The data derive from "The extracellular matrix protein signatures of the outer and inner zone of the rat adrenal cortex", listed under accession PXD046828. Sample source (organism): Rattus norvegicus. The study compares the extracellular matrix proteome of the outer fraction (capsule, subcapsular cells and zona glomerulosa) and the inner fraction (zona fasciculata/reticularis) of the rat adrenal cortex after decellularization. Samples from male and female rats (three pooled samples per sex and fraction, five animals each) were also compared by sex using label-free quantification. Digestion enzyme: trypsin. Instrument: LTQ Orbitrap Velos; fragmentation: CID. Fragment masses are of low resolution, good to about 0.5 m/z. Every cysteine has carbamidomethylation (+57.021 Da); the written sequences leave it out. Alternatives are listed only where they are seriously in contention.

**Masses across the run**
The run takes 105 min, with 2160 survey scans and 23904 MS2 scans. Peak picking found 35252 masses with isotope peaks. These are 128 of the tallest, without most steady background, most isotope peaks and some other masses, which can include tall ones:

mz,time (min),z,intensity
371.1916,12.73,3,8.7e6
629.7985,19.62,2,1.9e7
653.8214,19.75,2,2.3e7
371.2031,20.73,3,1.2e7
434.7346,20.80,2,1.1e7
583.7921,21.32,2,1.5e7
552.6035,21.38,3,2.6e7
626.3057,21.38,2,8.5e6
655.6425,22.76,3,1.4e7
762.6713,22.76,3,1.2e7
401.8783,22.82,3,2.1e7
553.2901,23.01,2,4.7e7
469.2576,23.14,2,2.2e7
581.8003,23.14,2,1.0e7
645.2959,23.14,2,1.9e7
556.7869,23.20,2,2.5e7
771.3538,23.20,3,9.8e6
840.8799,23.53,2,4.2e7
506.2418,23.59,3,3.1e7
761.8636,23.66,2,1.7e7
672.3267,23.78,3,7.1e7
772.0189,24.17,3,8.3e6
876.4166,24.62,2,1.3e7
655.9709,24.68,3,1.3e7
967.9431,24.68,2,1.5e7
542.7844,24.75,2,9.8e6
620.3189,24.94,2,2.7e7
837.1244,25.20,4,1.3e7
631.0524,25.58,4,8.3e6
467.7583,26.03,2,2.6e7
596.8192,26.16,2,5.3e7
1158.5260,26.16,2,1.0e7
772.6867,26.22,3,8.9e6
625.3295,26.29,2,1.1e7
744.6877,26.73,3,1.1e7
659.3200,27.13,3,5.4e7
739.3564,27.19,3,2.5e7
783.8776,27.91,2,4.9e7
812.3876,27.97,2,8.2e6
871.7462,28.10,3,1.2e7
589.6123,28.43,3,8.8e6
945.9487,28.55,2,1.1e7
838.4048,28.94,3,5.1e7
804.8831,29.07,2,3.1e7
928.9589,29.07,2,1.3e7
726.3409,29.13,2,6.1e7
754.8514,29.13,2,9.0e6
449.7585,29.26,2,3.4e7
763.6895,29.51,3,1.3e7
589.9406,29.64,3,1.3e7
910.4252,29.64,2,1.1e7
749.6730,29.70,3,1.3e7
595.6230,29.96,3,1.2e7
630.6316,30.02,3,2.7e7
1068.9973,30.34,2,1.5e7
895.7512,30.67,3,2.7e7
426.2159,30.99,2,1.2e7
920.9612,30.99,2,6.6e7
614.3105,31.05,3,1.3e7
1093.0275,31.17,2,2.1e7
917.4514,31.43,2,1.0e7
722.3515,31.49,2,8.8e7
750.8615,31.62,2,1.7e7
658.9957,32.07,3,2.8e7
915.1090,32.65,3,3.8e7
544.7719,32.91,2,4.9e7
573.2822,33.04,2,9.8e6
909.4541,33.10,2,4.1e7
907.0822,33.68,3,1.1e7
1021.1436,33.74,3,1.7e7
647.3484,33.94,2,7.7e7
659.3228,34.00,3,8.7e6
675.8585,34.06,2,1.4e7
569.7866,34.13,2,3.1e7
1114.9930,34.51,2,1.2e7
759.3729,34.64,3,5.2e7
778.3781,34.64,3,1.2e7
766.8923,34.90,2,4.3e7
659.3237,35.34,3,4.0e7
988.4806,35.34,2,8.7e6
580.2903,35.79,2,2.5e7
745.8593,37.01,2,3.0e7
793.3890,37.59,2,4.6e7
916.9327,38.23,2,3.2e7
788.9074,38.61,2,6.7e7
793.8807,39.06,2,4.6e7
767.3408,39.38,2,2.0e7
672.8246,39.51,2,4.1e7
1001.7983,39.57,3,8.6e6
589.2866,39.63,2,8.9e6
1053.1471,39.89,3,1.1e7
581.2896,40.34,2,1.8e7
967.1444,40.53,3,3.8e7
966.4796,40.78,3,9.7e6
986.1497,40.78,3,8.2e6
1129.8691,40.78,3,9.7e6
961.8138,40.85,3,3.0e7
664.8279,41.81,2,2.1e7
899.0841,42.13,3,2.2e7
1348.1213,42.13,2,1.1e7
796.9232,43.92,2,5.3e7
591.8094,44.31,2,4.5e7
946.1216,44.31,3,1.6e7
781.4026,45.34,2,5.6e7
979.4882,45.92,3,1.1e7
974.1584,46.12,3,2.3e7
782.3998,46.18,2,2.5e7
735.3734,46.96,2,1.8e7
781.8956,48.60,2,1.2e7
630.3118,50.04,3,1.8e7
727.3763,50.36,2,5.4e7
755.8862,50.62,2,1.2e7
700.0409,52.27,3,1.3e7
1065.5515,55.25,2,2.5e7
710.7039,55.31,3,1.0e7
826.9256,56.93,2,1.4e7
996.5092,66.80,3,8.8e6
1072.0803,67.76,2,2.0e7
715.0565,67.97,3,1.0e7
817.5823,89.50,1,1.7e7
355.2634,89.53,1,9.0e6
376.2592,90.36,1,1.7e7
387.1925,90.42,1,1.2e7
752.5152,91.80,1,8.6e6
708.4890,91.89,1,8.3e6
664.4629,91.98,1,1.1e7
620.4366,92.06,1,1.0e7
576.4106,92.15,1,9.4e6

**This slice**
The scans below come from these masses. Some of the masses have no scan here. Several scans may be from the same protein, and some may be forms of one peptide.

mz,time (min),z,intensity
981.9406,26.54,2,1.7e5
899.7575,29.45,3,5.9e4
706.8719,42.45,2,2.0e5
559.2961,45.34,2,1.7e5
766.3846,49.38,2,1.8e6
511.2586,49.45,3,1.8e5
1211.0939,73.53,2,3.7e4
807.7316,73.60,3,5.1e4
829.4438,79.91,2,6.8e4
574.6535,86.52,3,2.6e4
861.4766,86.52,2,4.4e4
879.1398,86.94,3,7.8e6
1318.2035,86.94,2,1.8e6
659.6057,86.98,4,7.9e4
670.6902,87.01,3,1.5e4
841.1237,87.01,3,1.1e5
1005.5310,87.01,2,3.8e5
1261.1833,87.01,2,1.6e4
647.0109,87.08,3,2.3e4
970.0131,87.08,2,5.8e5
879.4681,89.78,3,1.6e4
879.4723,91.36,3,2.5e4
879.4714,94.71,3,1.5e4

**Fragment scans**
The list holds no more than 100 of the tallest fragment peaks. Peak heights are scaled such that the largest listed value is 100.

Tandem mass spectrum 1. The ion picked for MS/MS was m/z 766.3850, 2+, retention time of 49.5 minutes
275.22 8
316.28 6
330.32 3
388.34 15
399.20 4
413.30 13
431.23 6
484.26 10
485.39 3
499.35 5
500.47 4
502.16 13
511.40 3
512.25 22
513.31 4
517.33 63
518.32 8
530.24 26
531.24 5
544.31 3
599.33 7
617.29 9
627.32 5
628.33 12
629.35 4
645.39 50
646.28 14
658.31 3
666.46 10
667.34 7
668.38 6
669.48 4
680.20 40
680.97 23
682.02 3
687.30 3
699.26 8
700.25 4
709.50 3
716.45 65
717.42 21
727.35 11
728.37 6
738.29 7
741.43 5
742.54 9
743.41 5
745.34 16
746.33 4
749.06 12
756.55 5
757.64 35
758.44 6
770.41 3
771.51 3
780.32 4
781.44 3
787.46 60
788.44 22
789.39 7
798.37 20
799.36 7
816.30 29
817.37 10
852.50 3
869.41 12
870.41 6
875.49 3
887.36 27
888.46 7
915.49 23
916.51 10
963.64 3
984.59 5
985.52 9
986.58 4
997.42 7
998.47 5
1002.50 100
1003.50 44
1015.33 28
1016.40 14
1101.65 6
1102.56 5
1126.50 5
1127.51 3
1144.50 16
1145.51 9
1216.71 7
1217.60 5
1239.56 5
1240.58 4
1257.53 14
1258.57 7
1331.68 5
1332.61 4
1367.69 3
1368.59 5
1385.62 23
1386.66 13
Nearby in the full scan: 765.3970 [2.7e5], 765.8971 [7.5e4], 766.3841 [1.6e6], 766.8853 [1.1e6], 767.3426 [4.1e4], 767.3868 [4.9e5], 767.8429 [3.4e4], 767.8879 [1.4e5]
Matches:
1. SLDDVSQAAQELQK (99%)
Peak labels:
| m/z | ion |
|---|---|
| 275.22 | y(2) |
| 316.28 | b(3) |
| 388.34 | y(3) |
| 413.30 | b(4)-H2O |
| 431.23 | b(4) |
| 499.35 | y(4)-H2O |
| 502.16 | a(5) or y(9)++ |
| 512.25 | b(5)-H2O |
| 513.31 | b(5)-H2O 13C |
| 517.33 | y(4) |
| 518.32 | y(4) 13C |
| 530.24 | b(5) |
| 531.24 | b(5) 13C |
| 599.33 | b(6)-H2O |
| 617.29 | b(6) |
| 627.32 | y(5)-H2O |
| 628.33 | y(5)-NH3 |
| 629.35 | y(5)-NH3 13C |
| 645.39 | y(5) |
| 646.28 | y(5) 13C |
| 666.46 | y(12)++ |
| 716.45 | y(6) |
| 717.42 | y(6) 13C |
| 727.35 | b(7)-H2O |
| 745.34 | b(7) |
| 746.33 | b(7) 13C |
| 757.64 | prec-H2O++ |
| 770.41 | y(7)-NH3 |
| 787.46 | y(7) |
| 788.44 | y(7) 13C |
| 798.37 | b(8)-H2O |
| 816.30 | b(8) |
| 817.37 | b(8) 13C |
| 869.41 | b(9)-H2O |
| 887.36 | b(9) |
| 888.46 | b(9) 13C |
| 915.49 | y(8) |
| 916.51 | y(8) 13C |
| 984.59 | y(9)-H2O |
| 985.52 | y(9)-NH3 |
| 986.58 | y(9)-NH3 13C |
| 997.42 | b(10)-H2O |
| 1002.50 | y(9) |
| 1003.50 | y(9) 13C |
| 1015.33 | b(10) |
| 1016.40 | b(10) 13C |
| 1101.65 | y(10) |
| 1102.56 | y(10) 13C |
| 1126.50 | b(11)-H2O |
| 1144.50 | b(11) |
| 1145.51 | b(11) 13C |
| 1216.71 | y(11) |
| 1217.60 | y(11) 13C |
| 1239.56 | b(12)-H2O |
| 1257.53 | b(12) |
| 1258.57 | b(12) 13C |
| 1331.68 | y(12) |
| 1332.61 | y(12) 13C |
| 1367.69 | b(13)-H2O |
| 1368.59 | b(13)-NH3 |
| 1385.62 | b(13) |
| 1386.66 | b(13) 13C |

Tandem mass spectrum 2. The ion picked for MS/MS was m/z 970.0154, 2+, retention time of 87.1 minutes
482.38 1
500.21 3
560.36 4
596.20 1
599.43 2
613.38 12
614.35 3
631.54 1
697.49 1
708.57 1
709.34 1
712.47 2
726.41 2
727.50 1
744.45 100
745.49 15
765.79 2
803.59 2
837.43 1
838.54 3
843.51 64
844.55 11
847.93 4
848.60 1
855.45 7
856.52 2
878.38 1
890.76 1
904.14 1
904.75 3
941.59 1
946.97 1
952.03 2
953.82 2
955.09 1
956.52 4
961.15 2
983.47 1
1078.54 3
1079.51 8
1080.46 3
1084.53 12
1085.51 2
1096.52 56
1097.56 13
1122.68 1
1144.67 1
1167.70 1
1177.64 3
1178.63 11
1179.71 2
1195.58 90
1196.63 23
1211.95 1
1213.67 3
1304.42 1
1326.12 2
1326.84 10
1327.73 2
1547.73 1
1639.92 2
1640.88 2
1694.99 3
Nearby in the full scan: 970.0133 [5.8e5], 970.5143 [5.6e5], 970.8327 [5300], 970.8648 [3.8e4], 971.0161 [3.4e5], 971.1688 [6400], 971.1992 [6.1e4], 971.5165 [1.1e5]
Matches:
1. NANPSELEQIVPSPAFIL (99%)
Peak labels:
| m/z | ion |
|---|---|
| 560.36 | y(5) |
| 613.38 | b(6) |
| 614.35 | b(6) 13C |
| 744.45 | y(7) |
| 745.49 | y(7) 13C |
| 838.54 | b(8)-NH3 |
| 843.51 | y(8) |
| 844.55 | y(8) 13C |
| 855.45 | b(8) |
| 856.52 | b(8) 13C |
| 956.52 | y(9) |
| 961.15 | prec-H2O++ |
| 983.47 | b(9) |
| 1078.54 | b(10)-H2O |
| 1079.51 | b(10)-NH3 |
| 1080.46 | b(10)-NH3 13C |
| 1084.53 | y(10) |
| 1085.51 | y(10) 13C |
| 1096.52 | b(10) |
| 1097.56 | b(10) 13C |
| 1177.64 | b(11)-H2O |
| 1178.63 | b(11)-NH3 |
| 1179.71 | b(11)-NH3 13C |
| 1195.58 | b(11) |
| 1213.67 | y(11) |
| 1326.84 | y(12) |
| 1327.73 | y(12) 13C |
| 1639.92 | y(15) |
| 1640.88 | y(15) 13C |
| 1694.99 | b(16) |

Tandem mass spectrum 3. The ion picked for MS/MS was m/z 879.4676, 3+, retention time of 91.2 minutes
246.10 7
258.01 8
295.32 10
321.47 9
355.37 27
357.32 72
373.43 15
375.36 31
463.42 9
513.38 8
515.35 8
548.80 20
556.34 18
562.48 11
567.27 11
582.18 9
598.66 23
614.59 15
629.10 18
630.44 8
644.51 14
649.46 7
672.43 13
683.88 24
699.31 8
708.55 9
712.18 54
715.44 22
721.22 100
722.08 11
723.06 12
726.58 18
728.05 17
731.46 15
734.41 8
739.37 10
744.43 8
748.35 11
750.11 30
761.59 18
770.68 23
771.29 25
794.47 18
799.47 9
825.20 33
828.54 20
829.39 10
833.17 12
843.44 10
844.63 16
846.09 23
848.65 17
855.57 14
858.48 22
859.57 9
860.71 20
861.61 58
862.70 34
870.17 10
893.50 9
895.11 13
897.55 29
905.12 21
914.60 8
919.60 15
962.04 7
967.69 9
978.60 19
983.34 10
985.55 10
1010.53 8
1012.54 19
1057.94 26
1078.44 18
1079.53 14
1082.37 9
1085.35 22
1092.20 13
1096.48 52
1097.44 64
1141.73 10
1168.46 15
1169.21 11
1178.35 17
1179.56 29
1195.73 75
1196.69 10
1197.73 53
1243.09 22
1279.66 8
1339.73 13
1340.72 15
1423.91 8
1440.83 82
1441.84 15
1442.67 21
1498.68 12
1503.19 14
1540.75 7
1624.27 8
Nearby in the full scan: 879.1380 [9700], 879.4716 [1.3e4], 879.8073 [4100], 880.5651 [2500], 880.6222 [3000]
Matches: no confident match

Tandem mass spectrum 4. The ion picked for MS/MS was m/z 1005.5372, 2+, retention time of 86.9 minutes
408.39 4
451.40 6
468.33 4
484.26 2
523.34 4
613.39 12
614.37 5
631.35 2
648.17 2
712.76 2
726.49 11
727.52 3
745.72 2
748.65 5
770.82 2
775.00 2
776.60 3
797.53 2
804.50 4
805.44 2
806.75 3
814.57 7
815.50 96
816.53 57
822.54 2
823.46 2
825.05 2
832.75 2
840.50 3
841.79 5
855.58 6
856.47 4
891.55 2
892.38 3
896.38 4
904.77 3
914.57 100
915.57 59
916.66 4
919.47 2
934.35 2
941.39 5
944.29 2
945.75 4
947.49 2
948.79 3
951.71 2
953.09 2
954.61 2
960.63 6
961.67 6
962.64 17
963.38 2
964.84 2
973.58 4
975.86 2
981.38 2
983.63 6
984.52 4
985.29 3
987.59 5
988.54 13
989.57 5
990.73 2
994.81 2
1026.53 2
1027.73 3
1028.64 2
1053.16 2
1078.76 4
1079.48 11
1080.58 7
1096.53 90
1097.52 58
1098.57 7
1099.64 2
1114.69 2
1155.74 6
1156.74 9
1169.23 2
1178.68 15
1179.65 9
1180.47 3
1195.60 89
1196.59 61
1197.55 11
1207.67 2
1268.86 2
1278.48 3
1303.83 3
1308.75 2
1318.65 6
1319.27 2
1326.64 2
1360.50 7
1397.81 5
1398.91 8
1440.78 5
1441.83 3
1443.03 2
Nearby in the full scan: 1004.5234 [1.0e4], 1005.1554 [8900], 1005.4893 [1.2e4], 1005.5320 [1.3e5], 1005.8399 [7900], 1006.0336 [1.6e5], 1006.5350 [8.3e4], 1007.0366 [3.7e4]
Relative to scan 2, this peptide measures about 71.04 Da heavier. The peaks in common include that scan's b(8), b(9), b(10) and b(11). Moved by the same mass: scan 2's y(5) to 631.35 (y(6) here), y(7) to 815.50 (y(8) here), y(8) to 914.57 (y(9) here), y(9) to 1027.73 (y(10) here), y(10) to 1155.74 (y(11) here).
Matches:
1. NANPSELEQIVPSPAFILA (90%)
Peak labels:
| m/z | ion |
|---|---|
| 484.26 | b(5) |
| 613.39 | b(6) or y(6)-H2O |
| 631.35 | y(6) |
| 726.49 | b(7) |
| 727.52 | b(7) 13C |
| 797.53 | y(8)-H2O |
| 815.50 | y(8) |
| 816.53 | y(8) 13C |
| 855.58 | b(8) |
| 856.47 | b(8) 13C |
| 914.57 | y(9) |
| 915.57 | y(9) 13C |
| 983.63 | b(9) |
| 984.52 | b(9) 13C |
| 1027.73 | y(10) |
| 1028.64 | y(10) 13C |
| 1079.48 | b(10)-NH3 |
| 1080.58 | b(10)-NH3 13C |
| 1096.53 | b(10) |
| 1097.52 | b(10) 13C |
| 1155.74 | y(11) |
| 1178.68 | b(11)-NH3 |
| 1179.65 | b(11)-NH3 13C |
| 1195.60 | b(11) |
| 1196.59 | b(11) 13C |
| 1397.81 | y(13) |

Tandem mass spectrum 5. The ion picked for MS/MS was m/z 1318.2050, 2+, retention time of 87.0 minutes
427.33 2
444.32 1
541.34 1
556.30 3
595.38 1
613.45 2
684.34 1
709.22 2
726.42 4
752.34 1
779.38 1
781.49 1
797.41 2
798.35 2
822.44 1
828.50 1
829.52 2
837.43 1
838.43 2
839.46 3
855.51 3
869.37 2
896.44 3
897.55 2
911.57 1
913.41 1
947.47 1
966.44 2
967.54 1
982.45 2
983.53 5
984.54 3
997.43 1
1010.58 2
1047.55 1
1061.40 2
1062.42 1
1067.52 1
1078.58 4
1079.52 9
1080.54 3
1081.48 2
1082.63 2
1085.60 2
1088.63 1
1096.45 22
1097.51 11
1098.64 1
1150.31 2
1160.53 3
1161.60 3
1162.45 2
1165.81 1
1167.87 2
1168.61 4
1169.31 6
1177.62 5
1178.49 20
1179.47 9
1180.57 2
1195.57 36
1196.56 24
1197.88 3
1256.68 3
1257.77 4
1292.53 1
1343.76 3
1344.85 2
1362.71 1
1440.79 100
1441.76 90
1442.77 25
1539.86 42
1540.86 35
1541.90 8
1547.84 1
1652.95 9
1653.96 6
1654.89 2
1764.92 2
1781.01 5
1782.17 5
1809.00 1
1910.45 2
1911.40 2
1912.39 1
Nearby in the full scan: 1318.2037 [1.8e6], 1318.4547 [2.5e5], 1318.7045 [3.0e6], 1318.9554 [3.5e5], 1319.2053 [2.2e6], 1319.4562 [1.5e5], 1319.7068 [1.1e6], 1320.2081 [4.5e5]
Compared with scan 4, the neutral mass is about 625.34 Da heavier. Recurring here: that scan's b(7), b(8), b(9), b(10) and b(11). Moved by the same mass: that scan's y(6) to 1256.68 (y(12) here), y(8) to 1440.79 (y(14) here), y(9) to 1539.86 (y(15) here), y(10) to 1652.95 (y(16) here), y(11) to 1781.01 (y(17) here).
Matches:
1. NANPSELEQIVPSPAFILAAESLPK (99%)
Peak labels:
| m/z | ion |
|---|---|
| 556.30 | y(5)-NH3 |
| 726.42 | b(7) |
| 828.50 | y(8) |
| 838.43 | b(8)-NH3 |
| 855.51 | b(8) |
| 966.44 | b(9)-NH3 |
| 967.54 | b(9)-NH3 13C |
| 983.53 | b(9) |
| 984.54 | b(9) 13C |
| 1078.58 | b(10)-H2O |
| 1079.52 | b(10)-NH3 |
| 1080.54 | b(10)-NH3 13C |
| 1088.63 | y(10) |
| 1096.45 | b(10) |
| 1097.51 | b(10) 13C |
| 1168.61 | y(22)++ |
| 1177.62 | b(11)-H2O |
| 1178.49 | b(11)-NH3 |
| 1179.47 | b(11)-NH3 13C |
| 1195.57 | b(11) |
| 1196.56 | b(11) 13C |
| 1256.68 | y(12) |
| 1343.76 | y(13) |
| 1344.85 | y(13) 13C |
| 1440.79 | y(14) |
| 1441.76 | y(14) 13C |
| 1539.86 | y(15) |
| 1540.86 | y(15) 13C |
| 1652.95 | y(16) |
| 1653.96 | y(16) 13C |
| 1781.01 | y(17) |
| 1782.17 | y(17) 13C |

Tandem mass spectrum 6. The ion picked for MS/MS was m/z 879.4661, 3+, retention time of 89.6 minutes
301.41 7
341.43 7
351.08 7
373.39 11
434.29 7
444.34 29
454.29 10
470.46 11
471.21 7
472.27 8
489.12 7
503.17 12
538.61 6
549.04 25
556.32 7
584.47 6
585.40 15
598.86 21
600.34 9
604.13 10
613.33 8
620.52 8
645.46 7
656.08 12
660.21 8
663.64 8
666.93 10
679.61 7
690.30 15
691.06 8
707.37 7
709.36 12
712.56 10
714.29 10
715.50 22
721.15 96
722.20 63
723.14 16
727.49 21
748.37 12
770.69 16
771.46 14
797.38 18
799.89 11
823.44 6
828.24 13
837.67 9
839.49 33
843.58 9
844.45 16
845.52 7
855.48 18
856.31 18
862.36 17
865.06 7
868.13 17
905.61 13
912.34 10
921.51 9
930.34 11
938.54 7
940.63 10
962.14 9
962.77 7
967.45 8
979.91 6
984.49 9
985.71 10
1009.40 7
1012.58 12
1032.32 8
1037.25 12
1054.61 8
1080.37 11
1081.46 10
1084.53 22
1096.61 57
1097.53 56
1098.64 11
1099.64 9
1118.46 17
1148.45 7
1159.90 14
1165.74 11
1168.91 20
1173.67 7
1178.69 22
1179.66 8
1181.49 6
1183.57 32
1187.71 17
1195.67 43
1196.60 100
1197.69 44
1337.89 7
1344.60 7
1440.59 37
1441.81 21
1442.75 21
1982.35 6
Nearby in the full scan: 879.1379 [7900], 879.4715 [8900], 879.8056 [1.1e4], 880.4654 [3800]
Matches:
1. NANPSELEQ(deam)IVPSPAFILAAESLPK (30%)
2. NAN(deam)PSELEQIVPSPAFILAAESLPK (30%)
3. N(deam)ANPSELEQIVPSPAFILAAESLPK (20%)
The fragments leave the site open.
Peak labels (top candidate):
| m/z | ion |
|---|---|
| 444.34 | y(4) |
| 556.32 | y(5)-NH3 |
| 598.86 | b(11)++ |
| 613.33 | b(6) |
| 663.64 | y(13)-H2O++ |
| 709.36 | b(7)-NH3 |
| 715.50 | y(7) |
| 721.15 | y(14)++ |
| 770.69 | y(15)++ |
| 839.49 | b(16)-H2O++ |
| 855.48 | b(8) |
| 967.45 | b(9)-NH3 |
| 984.49 | b(9) |
| 1012.58 | y(19)++ |
| 1096.61 | b(21)++ |
| 1178.69 | b(11)-H2O |
| 1196.60 | b(11) |
| 1197.69 | b(11) 13C |

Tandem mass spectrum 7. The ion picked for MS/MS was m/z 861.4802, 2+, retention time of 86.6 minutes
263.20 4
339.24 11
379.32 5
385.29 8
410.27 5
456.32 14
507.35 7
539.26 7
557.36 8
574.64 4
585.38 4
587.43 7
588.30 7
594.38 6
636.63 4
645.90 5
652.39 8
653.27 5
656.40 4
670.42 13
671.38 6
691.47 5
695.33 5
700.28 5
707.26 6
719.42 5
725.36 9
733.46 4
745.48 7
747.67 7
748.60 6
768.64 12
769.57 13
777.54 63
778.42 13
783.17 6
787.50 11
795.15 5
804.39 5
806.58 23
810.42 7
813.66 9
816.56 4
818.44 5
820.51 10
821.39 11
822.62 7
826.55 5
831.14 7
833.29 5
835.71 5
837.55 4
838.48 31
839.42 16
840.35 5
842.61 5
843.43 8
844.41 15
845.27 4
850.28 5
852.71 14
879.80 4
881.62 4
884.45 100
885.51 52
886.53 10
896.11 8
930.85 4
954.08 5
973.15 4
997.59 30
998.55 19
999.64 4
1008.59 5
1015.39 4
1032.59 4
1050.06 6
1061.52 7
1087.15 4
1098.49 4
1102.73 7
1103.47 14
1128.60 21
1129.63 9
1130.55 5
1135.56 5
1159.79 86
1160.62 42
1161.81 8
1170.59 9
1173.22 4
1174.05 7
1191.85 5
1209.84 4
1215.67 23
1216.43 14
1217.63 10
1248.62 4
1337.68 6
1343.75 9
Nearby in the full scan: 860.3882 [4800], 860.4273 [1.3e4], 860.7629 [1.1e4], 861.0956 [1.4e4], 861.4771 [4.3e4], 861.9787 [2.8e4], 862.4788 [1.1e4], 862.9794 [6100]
Matches:
1. PAPLQSMLPSLMAPLR (99%)
Peak labels:
| m/z | ion |
|---|---|
| 379.32 | b(4) |
| 385.29 | y(3) |
| 456.32 | y(4) |
| 507.35 | b(5) |
| 587.43 | y(5) |
| 594.38 | b(6) |
| 725.36 | b(7) |
| 768.64 | y(14)-H2O++ |
| 777.54 | y(14)++ |
| 787.50 | y(7) |
| 810.42 | a(8) |
| 820.51 | b(8)-H2O |
| 821.39 | b(8)-NH3 |
| 838.48 | b(8) |
| 839.42 | b(8) 13C |
| 852.71 | prec-H2O++ |
| 884.45 | y(8) |
| 885.51 | y(8) 13C |
| 997.59 | y(9) |
| 998.55 | y(9) 13C |
| 1128.60 | y(10) |
| 1129.63 | y(10) 13C |
| 1135.56 | b(11) |
| 1215.67 | y(11) |
| 1248.62 | b(12)-H2O |
| 1337.68 | b(13) |
| 1343.75 | y(12) |

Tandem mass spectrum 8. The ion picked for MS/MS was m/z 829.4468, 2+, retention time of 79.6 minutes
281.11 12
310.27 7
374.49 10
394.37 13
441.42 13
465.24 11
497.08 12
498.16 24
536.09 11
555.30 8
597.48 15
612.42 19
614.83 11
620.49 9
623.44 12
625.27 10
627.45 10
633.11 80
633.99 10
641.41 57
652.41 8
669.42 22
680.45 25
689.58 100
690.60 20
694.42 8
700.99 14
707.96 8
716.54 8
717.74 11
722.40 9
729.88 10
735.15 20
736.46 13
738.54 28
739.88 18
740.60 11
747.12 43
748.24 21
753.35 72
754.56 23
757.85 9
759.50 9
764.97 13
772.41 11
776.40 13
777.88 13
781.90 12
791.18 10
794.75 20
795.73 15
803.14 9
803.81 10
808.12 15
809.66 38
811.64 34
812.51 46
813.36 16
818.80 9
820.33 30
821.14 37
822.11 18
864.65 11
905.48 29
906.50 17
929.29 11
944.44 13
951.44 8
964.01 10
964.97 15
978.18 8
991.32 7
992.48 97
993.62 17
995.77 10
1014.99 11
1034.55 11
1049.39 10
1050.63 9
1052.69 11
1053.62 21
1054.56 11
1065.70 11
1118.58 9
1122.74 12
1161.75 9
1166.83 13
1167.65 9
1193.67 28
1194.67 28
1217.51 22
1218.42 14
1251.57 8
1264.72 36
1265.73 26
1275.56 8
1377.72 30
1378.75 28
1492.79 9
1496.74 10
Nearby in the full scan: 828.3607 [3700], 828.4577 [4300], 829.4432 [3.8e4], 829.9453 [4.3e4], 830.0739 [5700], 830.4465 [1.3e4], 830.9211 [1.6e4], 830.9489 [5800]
Matches:
1. LTLLGGPTPNTGAALDF (99%)
Peak labels:
| m/z | ion |
|---|---|
| 281.11 | y(2) |
| 310.27 | b(3)-H2O |
| 441.42 | b(4) |
| 465.24 | y(4) |
| 498.16 | b(5) |
| 536.09 | y(5) |
| 555.30 | b(6) |
| 652.41 | b(7) |
| 694.42 | y(7) |
| 753.35 | b(8) |
| 820.33 | prec-H2O++ |
| 905.48 | y(9) |
| 906.50 | y(9) 13C |
| 1065.70 | b(11) |
| 1122.74 | b(12) |
| 1193.67 | b(13) |
| 1217.51 | y(13) |
| 1218.42 | y(13) 13C |
| 1264.72 | b(14) |
| 1265.73 | b(14) 13C |
| 1377.72 | b(15) |
| 1378.75 | b(15) 13C |
| 1492.79 | b(16) |

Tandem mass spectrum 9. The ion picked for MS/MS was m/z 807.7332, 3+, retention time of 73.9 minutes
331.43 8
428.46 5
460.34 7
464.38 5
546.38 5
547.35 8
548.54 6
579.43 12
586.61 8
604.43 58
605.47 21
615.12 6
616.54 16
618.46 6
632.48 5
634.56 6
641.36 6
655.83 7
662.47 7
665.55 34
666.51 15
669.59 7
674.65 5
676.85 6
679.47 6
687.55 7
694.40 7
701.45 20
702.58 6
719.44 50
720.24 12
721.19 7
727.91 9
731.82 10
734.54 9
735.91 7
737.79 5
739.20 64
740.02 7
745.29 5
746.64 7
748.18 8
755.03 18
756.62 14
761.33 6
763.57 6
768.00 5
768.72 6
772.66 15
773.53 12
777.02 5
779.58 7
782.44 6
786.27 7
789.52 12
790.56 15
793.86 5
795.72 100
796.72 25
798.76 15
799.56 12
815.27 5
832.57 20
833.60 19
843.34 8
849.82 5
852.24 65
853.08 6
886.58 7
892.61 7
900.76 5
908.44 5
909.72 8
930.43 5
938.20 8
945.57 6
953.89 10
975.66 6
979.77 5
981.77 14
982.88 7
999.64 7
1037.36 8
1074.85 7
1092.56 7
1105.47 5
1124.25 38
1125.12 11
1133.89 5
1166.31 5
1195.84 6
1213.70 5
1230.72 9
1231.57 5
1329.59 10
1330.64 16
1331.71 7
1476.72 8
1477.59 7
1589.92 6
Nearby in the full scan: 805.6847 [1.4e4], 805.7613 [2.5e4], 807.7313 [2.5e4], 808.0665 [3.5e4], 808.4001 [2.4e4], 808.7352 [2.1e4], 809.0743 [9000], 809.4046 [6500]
Matches:
1. (pyro)-QTSDTVSGEKDVVFLIDGSEGVR (99%)
Peak labels:
| m/z | ion |
|---|---|
| 331.43 | y(3) |
| 460.34 | y(4) |
| 547.35 | y(5) |
| 604.43 | y(6) |
| 605.47 | y(6) 13C |
| 665.55 | b(13)++ |
| 701.45 | y(7)-H2O |
| 719.44 | y(7) |
| 739.20 | b(14)++ |
| 795.72 | b(15)++ |
| 832.57 | y(8) |
| 852.24 | b(16)++ |
| 909.72 | b(17)++ |
| 938.20 | b(18)++ |
| 945.57 | y(9) |
| 953.89 | y(18)++ |
| 981.77 | b(19)++ |
| 1092.56 | y(10) |
| 1124.25 | b(22)++ |
| 1230.72 | b(12) |
| 1231.57 | b(12) 13C |
| 1329.59 | b(13) |
| 1476.72 | b(14) |
| 1477.59 | b(14) 13C |
| 1589.92 | b(15) |

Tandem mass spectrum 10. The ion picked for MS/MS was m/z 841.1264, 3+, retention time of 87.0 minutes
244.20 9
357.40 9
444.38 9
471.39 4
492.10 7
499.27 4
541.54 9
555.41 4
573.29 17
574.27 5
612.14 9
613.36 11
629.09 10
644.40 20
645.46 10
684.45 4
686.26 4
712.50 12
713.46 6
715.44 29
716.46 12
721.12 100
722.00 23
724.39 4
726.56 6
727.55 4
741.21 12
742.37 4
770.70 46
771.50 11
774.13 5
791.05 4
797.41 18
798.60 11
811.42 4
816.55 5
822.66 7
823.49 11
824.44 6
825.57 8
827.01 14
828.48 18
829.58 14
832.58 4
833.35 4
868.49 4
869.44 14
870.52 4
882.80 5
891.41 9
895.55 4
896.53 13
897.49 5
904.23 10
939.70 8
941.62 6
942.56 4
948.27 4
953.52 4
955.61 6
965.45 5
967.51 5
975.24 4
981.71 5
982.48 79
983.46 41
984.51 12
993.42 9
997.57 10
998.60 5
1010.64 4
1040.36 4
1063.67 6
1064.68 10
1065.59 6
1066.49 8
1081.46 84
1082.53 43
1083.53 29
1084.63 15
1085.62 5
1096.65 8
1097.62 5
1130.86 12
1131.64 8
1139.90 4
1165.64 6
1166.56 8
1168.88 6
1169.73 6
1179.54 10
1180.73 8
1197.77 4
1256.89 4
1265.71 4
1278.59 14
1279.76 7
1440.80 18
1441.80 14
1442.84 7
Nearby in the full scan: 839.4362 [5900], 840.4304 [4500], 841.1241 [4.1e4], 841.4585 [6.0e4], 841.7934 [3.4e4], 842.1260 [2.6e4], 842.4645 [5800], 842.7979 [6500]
Against scan 5, this peptide measures about 114.04 Da lighter. Recurring here: scan 5's y(8), y(14) and y(22)++. Shifted by that mass: that scan's b(8) to 741.21 (b(7) here), b(9) to 869.44 (b(8) here), b(10) to 982.48 (b(9) here), b(11) to 1081.46 (b(10) here).
Matches:
1. ANPSELEQIVPSPAFILAAESLPK (99%)
Peak labels:
| m/z | ion |
|---|---|
| 244.20 | y(2) |
| 444.38 | y(4) |
| 499.27 | b(5) |
| 573.29 | y(5) |
| 574.27 | y(5) 13C |
| 629.09 | y(12)++ |
| 644.40 | y(6) |
| 645.46 | y(6) 13C |
| 715.44 | y(7) |
| 716.46 | y(7) 13C |
| 721.12 | y(14)++ |
| 724.39 | b(7)-NH3 |
| 741.21 | b(7) |
| 742.37 | b(7) 13C |
| 770.70 | y(15)++ |
| 791.05 | b(15)++ |
| 811.42 | y(8)-NH3 |
| 827.01 | y(16)++ |
| 828.48 | y(8) |
| 869.44 | b(8) |
| 870.52 | b(8) 13C |
| 891.41 | y(17)++ |
| 904.23 | b(17)++ |
| 939.70 | b(18)++ |
| 941.62 | y(9) |
| 942.56 | y(9) 13C |
| 955.61 | y(18)++ |
| 965.45 | b(9)-NH3 |
| 982.48 | b(9) |
| 983.46 | b(9) 13C |
| 1081.46 | b(10) |
| 1082.53 | b(10) 13C |
| 1168.88 | y(22)++ |
| 1265.71 | b(12) |
| 1440.80 | y(14) |
| 1441.80 | y(14) 13C |

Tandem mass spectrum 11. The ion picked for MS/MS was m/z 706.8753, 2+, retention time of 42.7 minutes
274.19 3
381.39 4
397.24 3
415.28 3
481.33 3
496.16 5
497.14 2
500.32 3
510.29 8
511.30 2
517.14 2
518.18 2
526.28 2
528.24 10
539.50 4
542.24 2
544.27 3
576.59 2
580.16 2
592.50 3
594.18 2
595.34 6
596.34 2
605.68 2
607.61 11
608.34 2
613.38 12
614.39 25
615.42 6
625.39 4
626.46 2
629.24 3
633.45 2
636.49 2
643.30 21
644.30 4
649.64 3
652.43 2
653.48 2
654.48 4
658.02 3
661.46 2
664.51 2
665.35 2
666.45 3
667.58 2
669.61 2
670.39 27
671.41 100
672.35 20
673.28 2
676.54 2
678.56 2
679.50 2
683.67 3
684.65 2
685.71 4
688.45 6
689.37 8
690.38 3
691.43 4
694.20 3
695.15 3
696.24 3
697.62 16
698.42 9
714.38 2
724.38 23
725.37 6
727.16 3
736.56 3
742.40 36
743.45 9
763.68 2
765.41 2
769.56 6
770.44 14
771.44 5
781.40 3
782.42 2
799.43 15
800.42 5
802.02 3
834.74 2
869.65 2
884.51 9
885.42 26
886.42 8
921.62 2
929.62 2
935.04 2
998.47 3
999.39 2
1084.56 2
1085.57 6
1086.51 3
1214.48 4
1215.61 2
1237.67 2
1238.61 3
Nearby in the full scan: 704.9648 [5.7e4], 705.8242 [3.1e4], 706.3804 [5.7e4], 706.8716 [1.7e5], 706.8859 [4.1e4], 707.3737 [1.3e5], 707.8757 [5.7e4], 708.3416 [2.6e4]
Matches:
1. VVESLDVGPNQ(deam)VR (60%)
2. VVESLDVGPN(deam)QVR (35%)
The fragments leave the site open.
Peak labels (top candidate):
| m/z | ion |
|---|---|
| 274.19 | y(2) |
| 397.24 | b(4)-H2O |
| 415.28 | b(4) |
| 510.29 | b(5)-H2O |
| 511.30 | b(5)-H2O 13C |
| 528.24 | b(5) |
| 614.39 | y(5) |
| 625.39 | b(6)-H2O |
| 626.46 | b(6)-H2O 13C |
| 643.30 | b(6) |
| 644.30 | b(6) 13C |
| 671.41 | y(6) |
| 672.35 | y(6) 13C |
| 724.38 | b(7)-H2O |
| 725.37 | b(7)-H2O 13C |
| 742.40 | b(7) |
| 743.45 | b(7) 13C |
| 770.44 | y(7) |
| 781.40 | b(8)-H2O |
| 799.43 | b(8) |
| 800.42 | b(8) 13C |
| 885.42 | y(8) |
| 886.42 | y(8) 13C |
| 998.47 | y(9) |
| 999.39 | y(9) 13C |
| 1085.57 | y(10) |
| 1086.51 | y(10) 13C |
| 1238.61 | b(12) |

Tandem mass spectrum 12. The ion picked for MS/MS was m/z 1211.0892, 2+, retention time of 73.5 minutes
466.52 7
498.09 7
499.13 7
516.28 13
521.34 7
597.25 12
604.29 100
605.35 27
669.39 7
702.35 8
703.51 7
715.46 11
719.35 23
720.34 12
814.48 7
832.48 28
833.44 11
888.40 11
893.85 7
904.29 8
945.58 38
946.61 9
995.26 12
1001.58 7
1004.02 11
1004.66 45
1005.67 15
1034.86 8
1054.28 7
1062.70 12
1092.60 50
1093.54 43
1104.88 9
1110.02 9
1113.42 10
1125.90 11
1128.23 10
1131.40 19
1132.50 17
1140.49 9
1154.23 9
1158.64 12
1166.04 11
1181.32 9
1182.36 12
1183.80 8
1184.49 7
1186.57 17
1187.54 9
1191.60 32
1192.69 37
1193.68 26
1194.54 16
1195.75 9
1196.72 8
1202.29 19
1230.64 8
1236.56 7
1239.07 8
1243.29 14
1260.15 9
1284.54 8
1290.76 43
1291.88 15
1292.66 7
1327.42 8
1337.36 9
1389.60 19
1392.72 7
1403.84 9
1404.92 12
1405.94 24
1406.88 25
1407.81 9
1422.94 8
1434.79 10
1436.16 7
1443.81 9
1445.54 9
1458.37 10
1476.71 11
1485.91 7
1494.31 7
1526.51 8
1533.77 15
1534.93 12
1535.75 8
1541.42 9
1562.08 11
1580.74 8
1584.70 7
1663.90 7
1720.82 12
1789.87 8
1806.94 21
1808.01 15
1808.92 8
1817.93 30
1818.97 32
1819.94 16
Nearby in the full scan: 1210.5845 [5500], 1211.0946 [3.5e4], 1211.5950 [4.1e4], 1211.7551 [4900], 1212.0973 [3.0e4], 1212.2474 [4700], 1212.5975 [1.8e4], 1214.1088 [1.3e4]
Same neutral mass as scan 9, in a different charge state and at about the same time. The peaks in common include that scan's b(12), b(14), y(6), y(7), y(8), y(9) and y(10).
Matches:
1. (pyro)-QTSDTVSGEKDVVFLIDGSEGVR (99%)
Peak labels:
| m/z | ion |
|---|---|
| 498.09 | b(5)-H2O |
| 499.13 | b(5)-NH3 |
| 516.28 | b(5) |
| 597.25 | b(6)-H2O |
| 604.29 | y(6) |
| 605.35 | y(6) 13C |
| 719.35 | y(7) |
| 720.34 | y(7) 13C |
| 814.48 | y(8)-H2O |
| 832.48 | y(8) |
| 833.44 | y(8) 13C |
| 888.40 | b(9) |
| 904.29 | y(17)++ |
| 945.58 | y(9) |
| 946.61 | y(9) 13C |
| 1004.02 | y(19)++ |
| 1092.60 | y(10) |
| 1093.54 | y(10) 13C |
| 1113.42 | b(11)-H2O |
| 1131.40 | b(11) |
| 1191.60 | y(11) |
| 1202.29 | prec-H2O++ |
| 1230.64 | b(12) |
| 1290.76 | y(12) |
| 1291.88 | y(12) 13C |
| 1476.71 | b(14) |
| 1533.77 | y(14) |
| 1534.93 | y(14) 13C |
| 1789.87 | a(17) or y(17)-NH3 |
| 1806.94 | y(17) |
| 1808.01 | y(17) 13C |
| 1817.93 | b(17) |
| 1818.97 | b(17) 13C |

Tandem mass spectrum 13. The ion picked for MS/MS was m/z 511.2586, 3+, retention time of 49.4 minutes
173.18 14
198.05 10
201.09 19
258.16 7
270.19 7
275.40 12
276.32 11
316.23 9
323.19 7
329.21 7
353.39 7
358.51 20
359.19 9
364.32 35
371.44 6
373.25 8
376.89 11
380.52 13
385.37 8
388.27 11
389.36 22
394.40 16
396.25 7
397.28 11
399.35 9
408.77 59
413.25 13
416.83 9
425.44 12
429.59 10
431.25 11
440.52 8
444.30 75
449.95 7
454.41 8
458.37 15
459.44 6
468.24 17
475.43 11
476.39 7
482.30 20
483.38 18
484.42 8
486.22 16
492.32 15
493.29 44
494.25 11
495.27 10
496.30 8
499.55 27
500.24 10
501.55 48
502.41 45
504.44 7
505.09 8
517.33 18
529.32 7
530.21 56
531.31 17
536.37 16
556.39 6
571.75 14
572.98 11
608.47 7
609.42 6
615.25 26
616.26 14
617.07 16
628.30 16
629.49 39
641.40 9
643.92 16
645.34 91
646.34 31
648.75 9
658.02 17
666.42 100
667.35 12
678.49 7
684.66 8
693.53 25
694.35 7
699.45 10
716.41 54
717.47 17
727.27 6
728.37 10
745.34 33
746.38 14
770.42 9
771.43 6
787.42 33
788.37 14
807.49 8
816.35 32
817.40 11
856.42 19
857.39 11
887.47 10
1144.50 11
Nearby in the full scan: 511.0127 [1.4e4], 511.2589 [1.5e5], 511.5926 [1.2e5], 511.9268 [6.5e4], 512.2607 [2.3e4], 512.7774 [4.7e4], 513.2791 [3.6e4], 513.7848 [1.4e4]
The same neutral mass as scan 1, at another charge and at about the same time. Shared peaks include scan 1's b(9), b(11), y(3), y(4), y(5), y(6), y(7) and y(12)++.
Matches:
1. SLDDVSQAAQELQK (99%)
Peak labels:
| m/z | ion |
|---|---|
| 201.09 | b(2) |
| 258.16 | y(2)-NH3 |
| 316.23 | b(3) |
| 323.19 | y(5)++ |
| 364.32 | b(7)-H2O++ |
| 373.25 | b(7)++ |
| 388.27 | y(3) |
| 394.40 | y(7)++ |
| 408.77 | b(8)++ |
| 431.25 | b(4) |
| 444.30 | b(9)++ |
| 458.37 | y(8)++ |
| 500.24 | y(4)-NH3 |
| 501.55 | y(9)++ |
| 517.33 | y(4) |
| 530.21 | b(5) |
| 531.31 | b(5) 13C |
| 628.30 | y(5)-NH3 |
| 629.49 | b(12)++ |
| 645.34 | y(5) |
| 646.34 | y(5) 13C |
| 666.42 | y(12)++ |
| 693.53 | b(13)++ |
| 716.41 | y(6) |
| 717.47 | y(6) 13C |
| 727.27 | b(7)-H2O |
| 745.34 | b(7) |
| 746.38 | b(7) 13C |
| 770.42 | y(7)-NH3 |
| 787.42 | y(7) |
| 788.37 | y(7) 13C |
| 816.35 | b(8) |
| 817.40 | b(8) 13C |
| 887.47 | b(9) |
| 1144.50 | b(11) |

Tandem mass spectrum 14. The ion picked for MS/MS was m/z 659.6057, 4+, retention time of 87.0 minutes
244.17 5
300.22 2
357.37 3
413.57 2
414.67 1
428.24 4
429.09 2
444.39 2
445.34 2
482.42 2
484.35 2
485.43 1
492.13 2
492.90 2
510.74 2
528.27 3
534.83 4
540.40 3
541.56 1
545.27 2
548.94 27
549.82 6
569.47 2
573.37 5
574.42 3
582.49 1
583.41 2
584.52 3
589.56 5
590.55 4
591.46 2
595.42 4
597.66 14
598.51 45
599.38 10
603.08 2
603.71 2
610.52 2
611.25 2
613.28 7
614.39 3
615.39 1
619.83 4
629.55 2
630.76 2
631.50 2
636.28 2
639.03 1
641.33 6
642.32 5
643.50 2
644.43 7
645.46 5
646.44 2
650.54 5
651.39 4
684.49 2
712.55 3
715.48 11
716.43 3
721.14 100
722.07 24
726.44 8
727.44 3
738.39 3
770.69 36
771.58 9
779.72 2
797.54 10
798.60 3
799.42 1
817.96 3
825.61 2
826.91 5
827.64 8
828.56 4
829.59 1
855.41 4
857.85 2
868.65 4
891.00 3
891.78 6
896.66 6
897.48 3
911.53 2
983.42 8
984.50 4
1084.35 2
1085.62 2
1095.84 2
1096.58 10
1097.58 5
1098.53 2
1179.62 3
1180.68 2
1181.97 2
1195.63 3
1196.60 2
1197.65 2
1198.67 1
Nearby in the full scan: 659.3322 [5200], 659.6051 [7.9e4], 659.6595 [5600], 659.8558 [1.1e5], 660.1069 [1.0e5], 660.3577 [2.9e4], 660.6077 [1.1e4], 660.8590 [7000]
Same neutral mass as scan 5, in a different charge state and at about the same time. Recurring here: that scan's b(7), b(8), b(9), b(10) and b(11).
Matches:
1. NANPSELEQIVPSPAFILAAESLPK (99%)
Peak labels:
| m/z | ion |
|---|---|
| 244.17 | y(2) |
| 357.37 | y(3) |
| 484.35 | b(5) |
| 548.94 | b(10)++ |
| 573.37 | y(5) |
| 598.51 | b(11)++ |
| 613.28 | b(6) |
| 614.39 | b(6) 13C |
| 644.43 | y(6) |
| 715.48 | y(7) |
| 716.43 | y(7) 13C |
| 721.14 | y(14)++ |
| 726.44 | b(7) |
| 727.44 | b(7) 13C |
| 770.69 | y(15)++ |
| 855.41 | b(8) |
| 983.42 | b(9) |
| 984.50 | b(9) 13C |
| 1096.58 | b(10) |
| 1097.58 | b(10) 13C |
| 1195.63 | b(11) |
| 1196.60 | b(11) 13C |

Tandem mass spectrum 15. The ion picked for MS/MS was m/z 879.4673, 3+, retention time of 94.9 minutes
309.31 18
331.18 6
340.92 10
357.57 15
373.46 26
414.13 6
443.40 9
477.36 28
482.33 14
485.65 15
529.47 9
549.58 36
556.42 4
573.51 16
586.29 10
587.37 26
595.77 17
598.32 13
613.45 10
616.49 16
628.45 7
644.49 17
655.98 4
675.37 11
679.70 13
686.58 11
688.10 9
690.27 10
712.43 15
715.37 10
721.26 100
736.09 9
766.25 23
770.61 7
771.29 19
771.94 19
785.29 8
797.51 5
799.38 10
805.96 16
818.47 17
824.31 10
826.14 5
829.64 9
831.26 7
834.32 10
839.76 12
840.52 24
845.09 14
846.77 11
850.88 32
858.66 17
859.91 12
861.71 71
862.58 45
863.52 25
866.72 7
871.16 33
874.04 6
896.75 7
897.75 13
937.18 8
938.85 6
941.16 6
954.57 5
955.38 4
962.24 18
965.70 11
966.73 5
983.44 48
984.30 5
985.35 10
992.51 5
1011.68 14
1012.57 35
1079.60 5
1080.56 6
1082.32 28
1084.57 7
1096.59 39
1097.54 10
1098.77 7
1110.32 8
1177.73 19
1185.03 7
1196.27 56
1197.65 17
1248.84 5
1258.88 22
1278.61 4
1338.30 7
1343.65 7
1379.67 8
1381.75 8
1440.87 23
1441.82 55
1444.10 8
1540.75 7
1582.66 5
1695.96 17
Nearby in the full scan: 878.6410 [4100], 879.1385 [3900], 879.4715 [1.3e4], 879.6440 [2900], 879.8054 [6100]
Matches:
1. NANPSELEQIVPSPAFILAAESLPK at M+1 (30%)
2. NANPSELEQ(deam)IVPSPAFILAAESLPK (15%)
3. N(deam)ANPSELEQIVPSPAFILAAESLPK (10%)
4. NAN(deam)PSELEQIVPSPAFILAAESLPK (10%)
Peak labels (top candidate):
| m/z | ion |
|---|---|
| 556.42 | y(5)-NH3 |
| 573.51 | y(5) |
| 613.45 | b(6) |
| 644.49 | y(6) |
| 690.27 | b(13)++ |
| 715.37 | y(7) |
| 721.26 | y(14)++ |
| 770.61 | y(15)++ |
| 983.44 | b(9) |
| 984.30 | b(9) 13C |
| 1012.57 | y(19)++ |
| 1079.60 | b(10)-NH3 |
| 1096.59 | b(10) or b(21)++ |
| 1177.73 | b(11)-H2O |
| 1343.65 | y(13) |
| 1379.67 | b(13) |
| 1440.87 | y(14) |

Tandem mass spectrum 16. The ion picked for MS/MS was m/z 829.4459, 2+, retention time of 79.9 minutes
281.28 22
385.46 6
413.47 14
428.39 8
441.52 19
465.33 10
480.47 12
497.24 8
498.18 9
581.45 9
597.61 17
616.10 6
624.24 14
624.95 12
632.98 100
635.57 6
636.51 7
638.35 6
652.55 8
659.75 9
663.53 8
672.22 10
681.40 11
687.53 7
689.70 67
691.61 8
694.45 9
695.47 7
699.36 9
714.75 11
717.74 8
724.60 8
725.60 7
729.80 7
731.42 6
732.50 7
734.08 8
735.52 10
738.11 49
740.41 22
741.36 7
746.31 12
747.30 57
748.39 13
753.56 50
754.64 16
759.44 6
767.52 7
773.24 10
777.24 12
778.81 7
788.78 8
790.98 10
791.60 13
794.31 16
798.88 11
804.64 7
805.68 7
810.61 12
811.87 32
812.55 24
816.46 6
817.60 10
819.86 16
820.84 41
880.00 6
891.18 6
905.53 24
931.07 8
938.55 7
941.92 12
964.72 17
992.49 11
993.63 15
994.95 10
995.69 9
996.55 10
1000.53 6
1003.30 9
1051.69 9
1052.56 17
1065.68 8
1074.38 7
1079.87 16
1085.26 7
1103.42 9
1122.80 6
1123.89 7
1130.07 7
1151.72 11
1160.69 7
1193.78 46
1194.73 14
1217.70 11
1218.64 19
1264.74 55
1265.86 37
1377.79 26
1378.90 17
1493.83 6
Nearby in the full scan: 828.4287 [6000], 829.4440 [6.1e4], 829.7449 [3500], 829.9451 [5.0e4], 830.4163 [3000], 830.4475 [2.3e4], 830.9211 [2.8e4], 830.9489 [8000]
Same precursor as scan 8 and at about the same time. Recurring here: scan 8's b(13), b(14), b(15), y(2), y(4), y(7), y(9) and y(13).
Matches:
1. LTLLGGPTPNTGAALDF (99%)
Peak labels:
| m/z | ion |
|---|---|
| 281.28 | y(2) |
| 413.47 | a(4) |
| 441.52 | b(4) |
| 465.33 | y(4) |
| 480.47 | b(5)-H2O |
| 498.18 | b(5) |
| 652.55 | b(7) |
| 694.45 | y(7) |
| 735.52 | b(8)-H2O |
| 753.56 | b(8) |
| 754.64 | b(8) 13C |
| 820.84 | prec-H2O++ |
| 905.53 | y(9) |
| 964.72 | b(10) |
| 1065.68 | b(11) |
| 1103.42 | y(11) |
| 1122.80 | b(12) |
| 1160.69 | y(12) |
| 1193.78 | b(13) |
| 1194.73 | b(13) 13C |
| 1217.70 | y(13) |
| 1264.74 | b(14) |
| 1265.86 | b(14) 13C |
| 1377.79 | b(15) |
| 1378.90 | b(15) 13C |

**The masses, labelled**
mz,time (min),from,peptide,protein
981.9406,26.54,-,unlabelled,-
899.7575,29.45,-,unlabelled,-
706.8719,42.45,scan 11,VVESLDVGPNQ(deam)VR (site uncertain),Col6a3
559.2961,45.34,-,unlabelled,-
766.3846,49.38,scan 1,SLDDVSQAAQELQK,Col6a3
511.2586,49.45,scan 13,SLDDVSQAAQELQK,Col6a3
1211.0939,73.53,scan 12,(pyro)-QTSDTVSGEKDVVFLIDGSEGVR,Col6a3
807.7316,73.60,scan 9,(pyro)-QTSDTVSGEKDVVFLIDGSEGVR,Col6a3
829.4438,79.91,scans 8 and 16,LTLLGGPTPNTGAALDF,Col6a3
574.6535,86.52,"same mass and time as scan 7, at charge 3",PAPLQSMLPSLMAPLR,Col6a3
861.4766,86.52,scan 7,PAPLQSMLPSLMAPLR,Col6a3
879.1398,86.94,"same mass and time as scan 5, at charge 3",NANPSELEQIVPSPAFILAAESLPK,Col6a3
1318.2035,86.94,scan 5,NANPSELEQIVPSPAFILAAESLPK,Col6a3
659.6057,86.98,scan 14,NANPSELEQIVPSPAFILAAESLPK,Col6a3
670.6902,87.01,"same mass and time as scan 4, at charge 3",NANPSELEQIVPSPAFILA,Col6a3
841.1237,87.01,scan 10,ANPSELEQIVPSPAFILAAESLPK,Col6a3
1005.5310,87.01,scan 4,NANPSELEQIVPSPAFILA,Col6a3
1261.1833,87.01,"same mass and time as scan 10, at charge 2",ANPSELEQIVPSPAFILAAESLPK,Col6a3
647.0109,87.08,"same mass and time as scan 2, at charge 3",NANPSELEQIVPSPAFIL,Col6a3
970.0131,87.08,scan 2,NANPSELEQIVPSPAFIL,Col6a3
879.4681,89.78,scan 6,NANPSELEQ(deam)IVPSPAFILAAESLPK (only a guess),"Col6a3, if the peptide is right"
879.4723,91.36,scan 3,unlabelled,-
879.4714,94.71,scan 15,NANPSELEQIVPSPAFILAAESLPK at M+1 (only a guess),"Col6a3, if the peptide is right"

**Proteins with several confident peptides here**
- Scans 1, 2, 4, 5, 7, 8, 9, 10, 11, 12, 13, 14 and 16: 9 peptides of Collagen alpha-3(VI) chain (Col6a3, A0A8I6AHL9). These scans cover residues 561-574, 610-625, 977-1001, 1017-1039, 1052-1064 and 1096-1112 of its 3316 residues. Scans 6 and 15 may belong here too.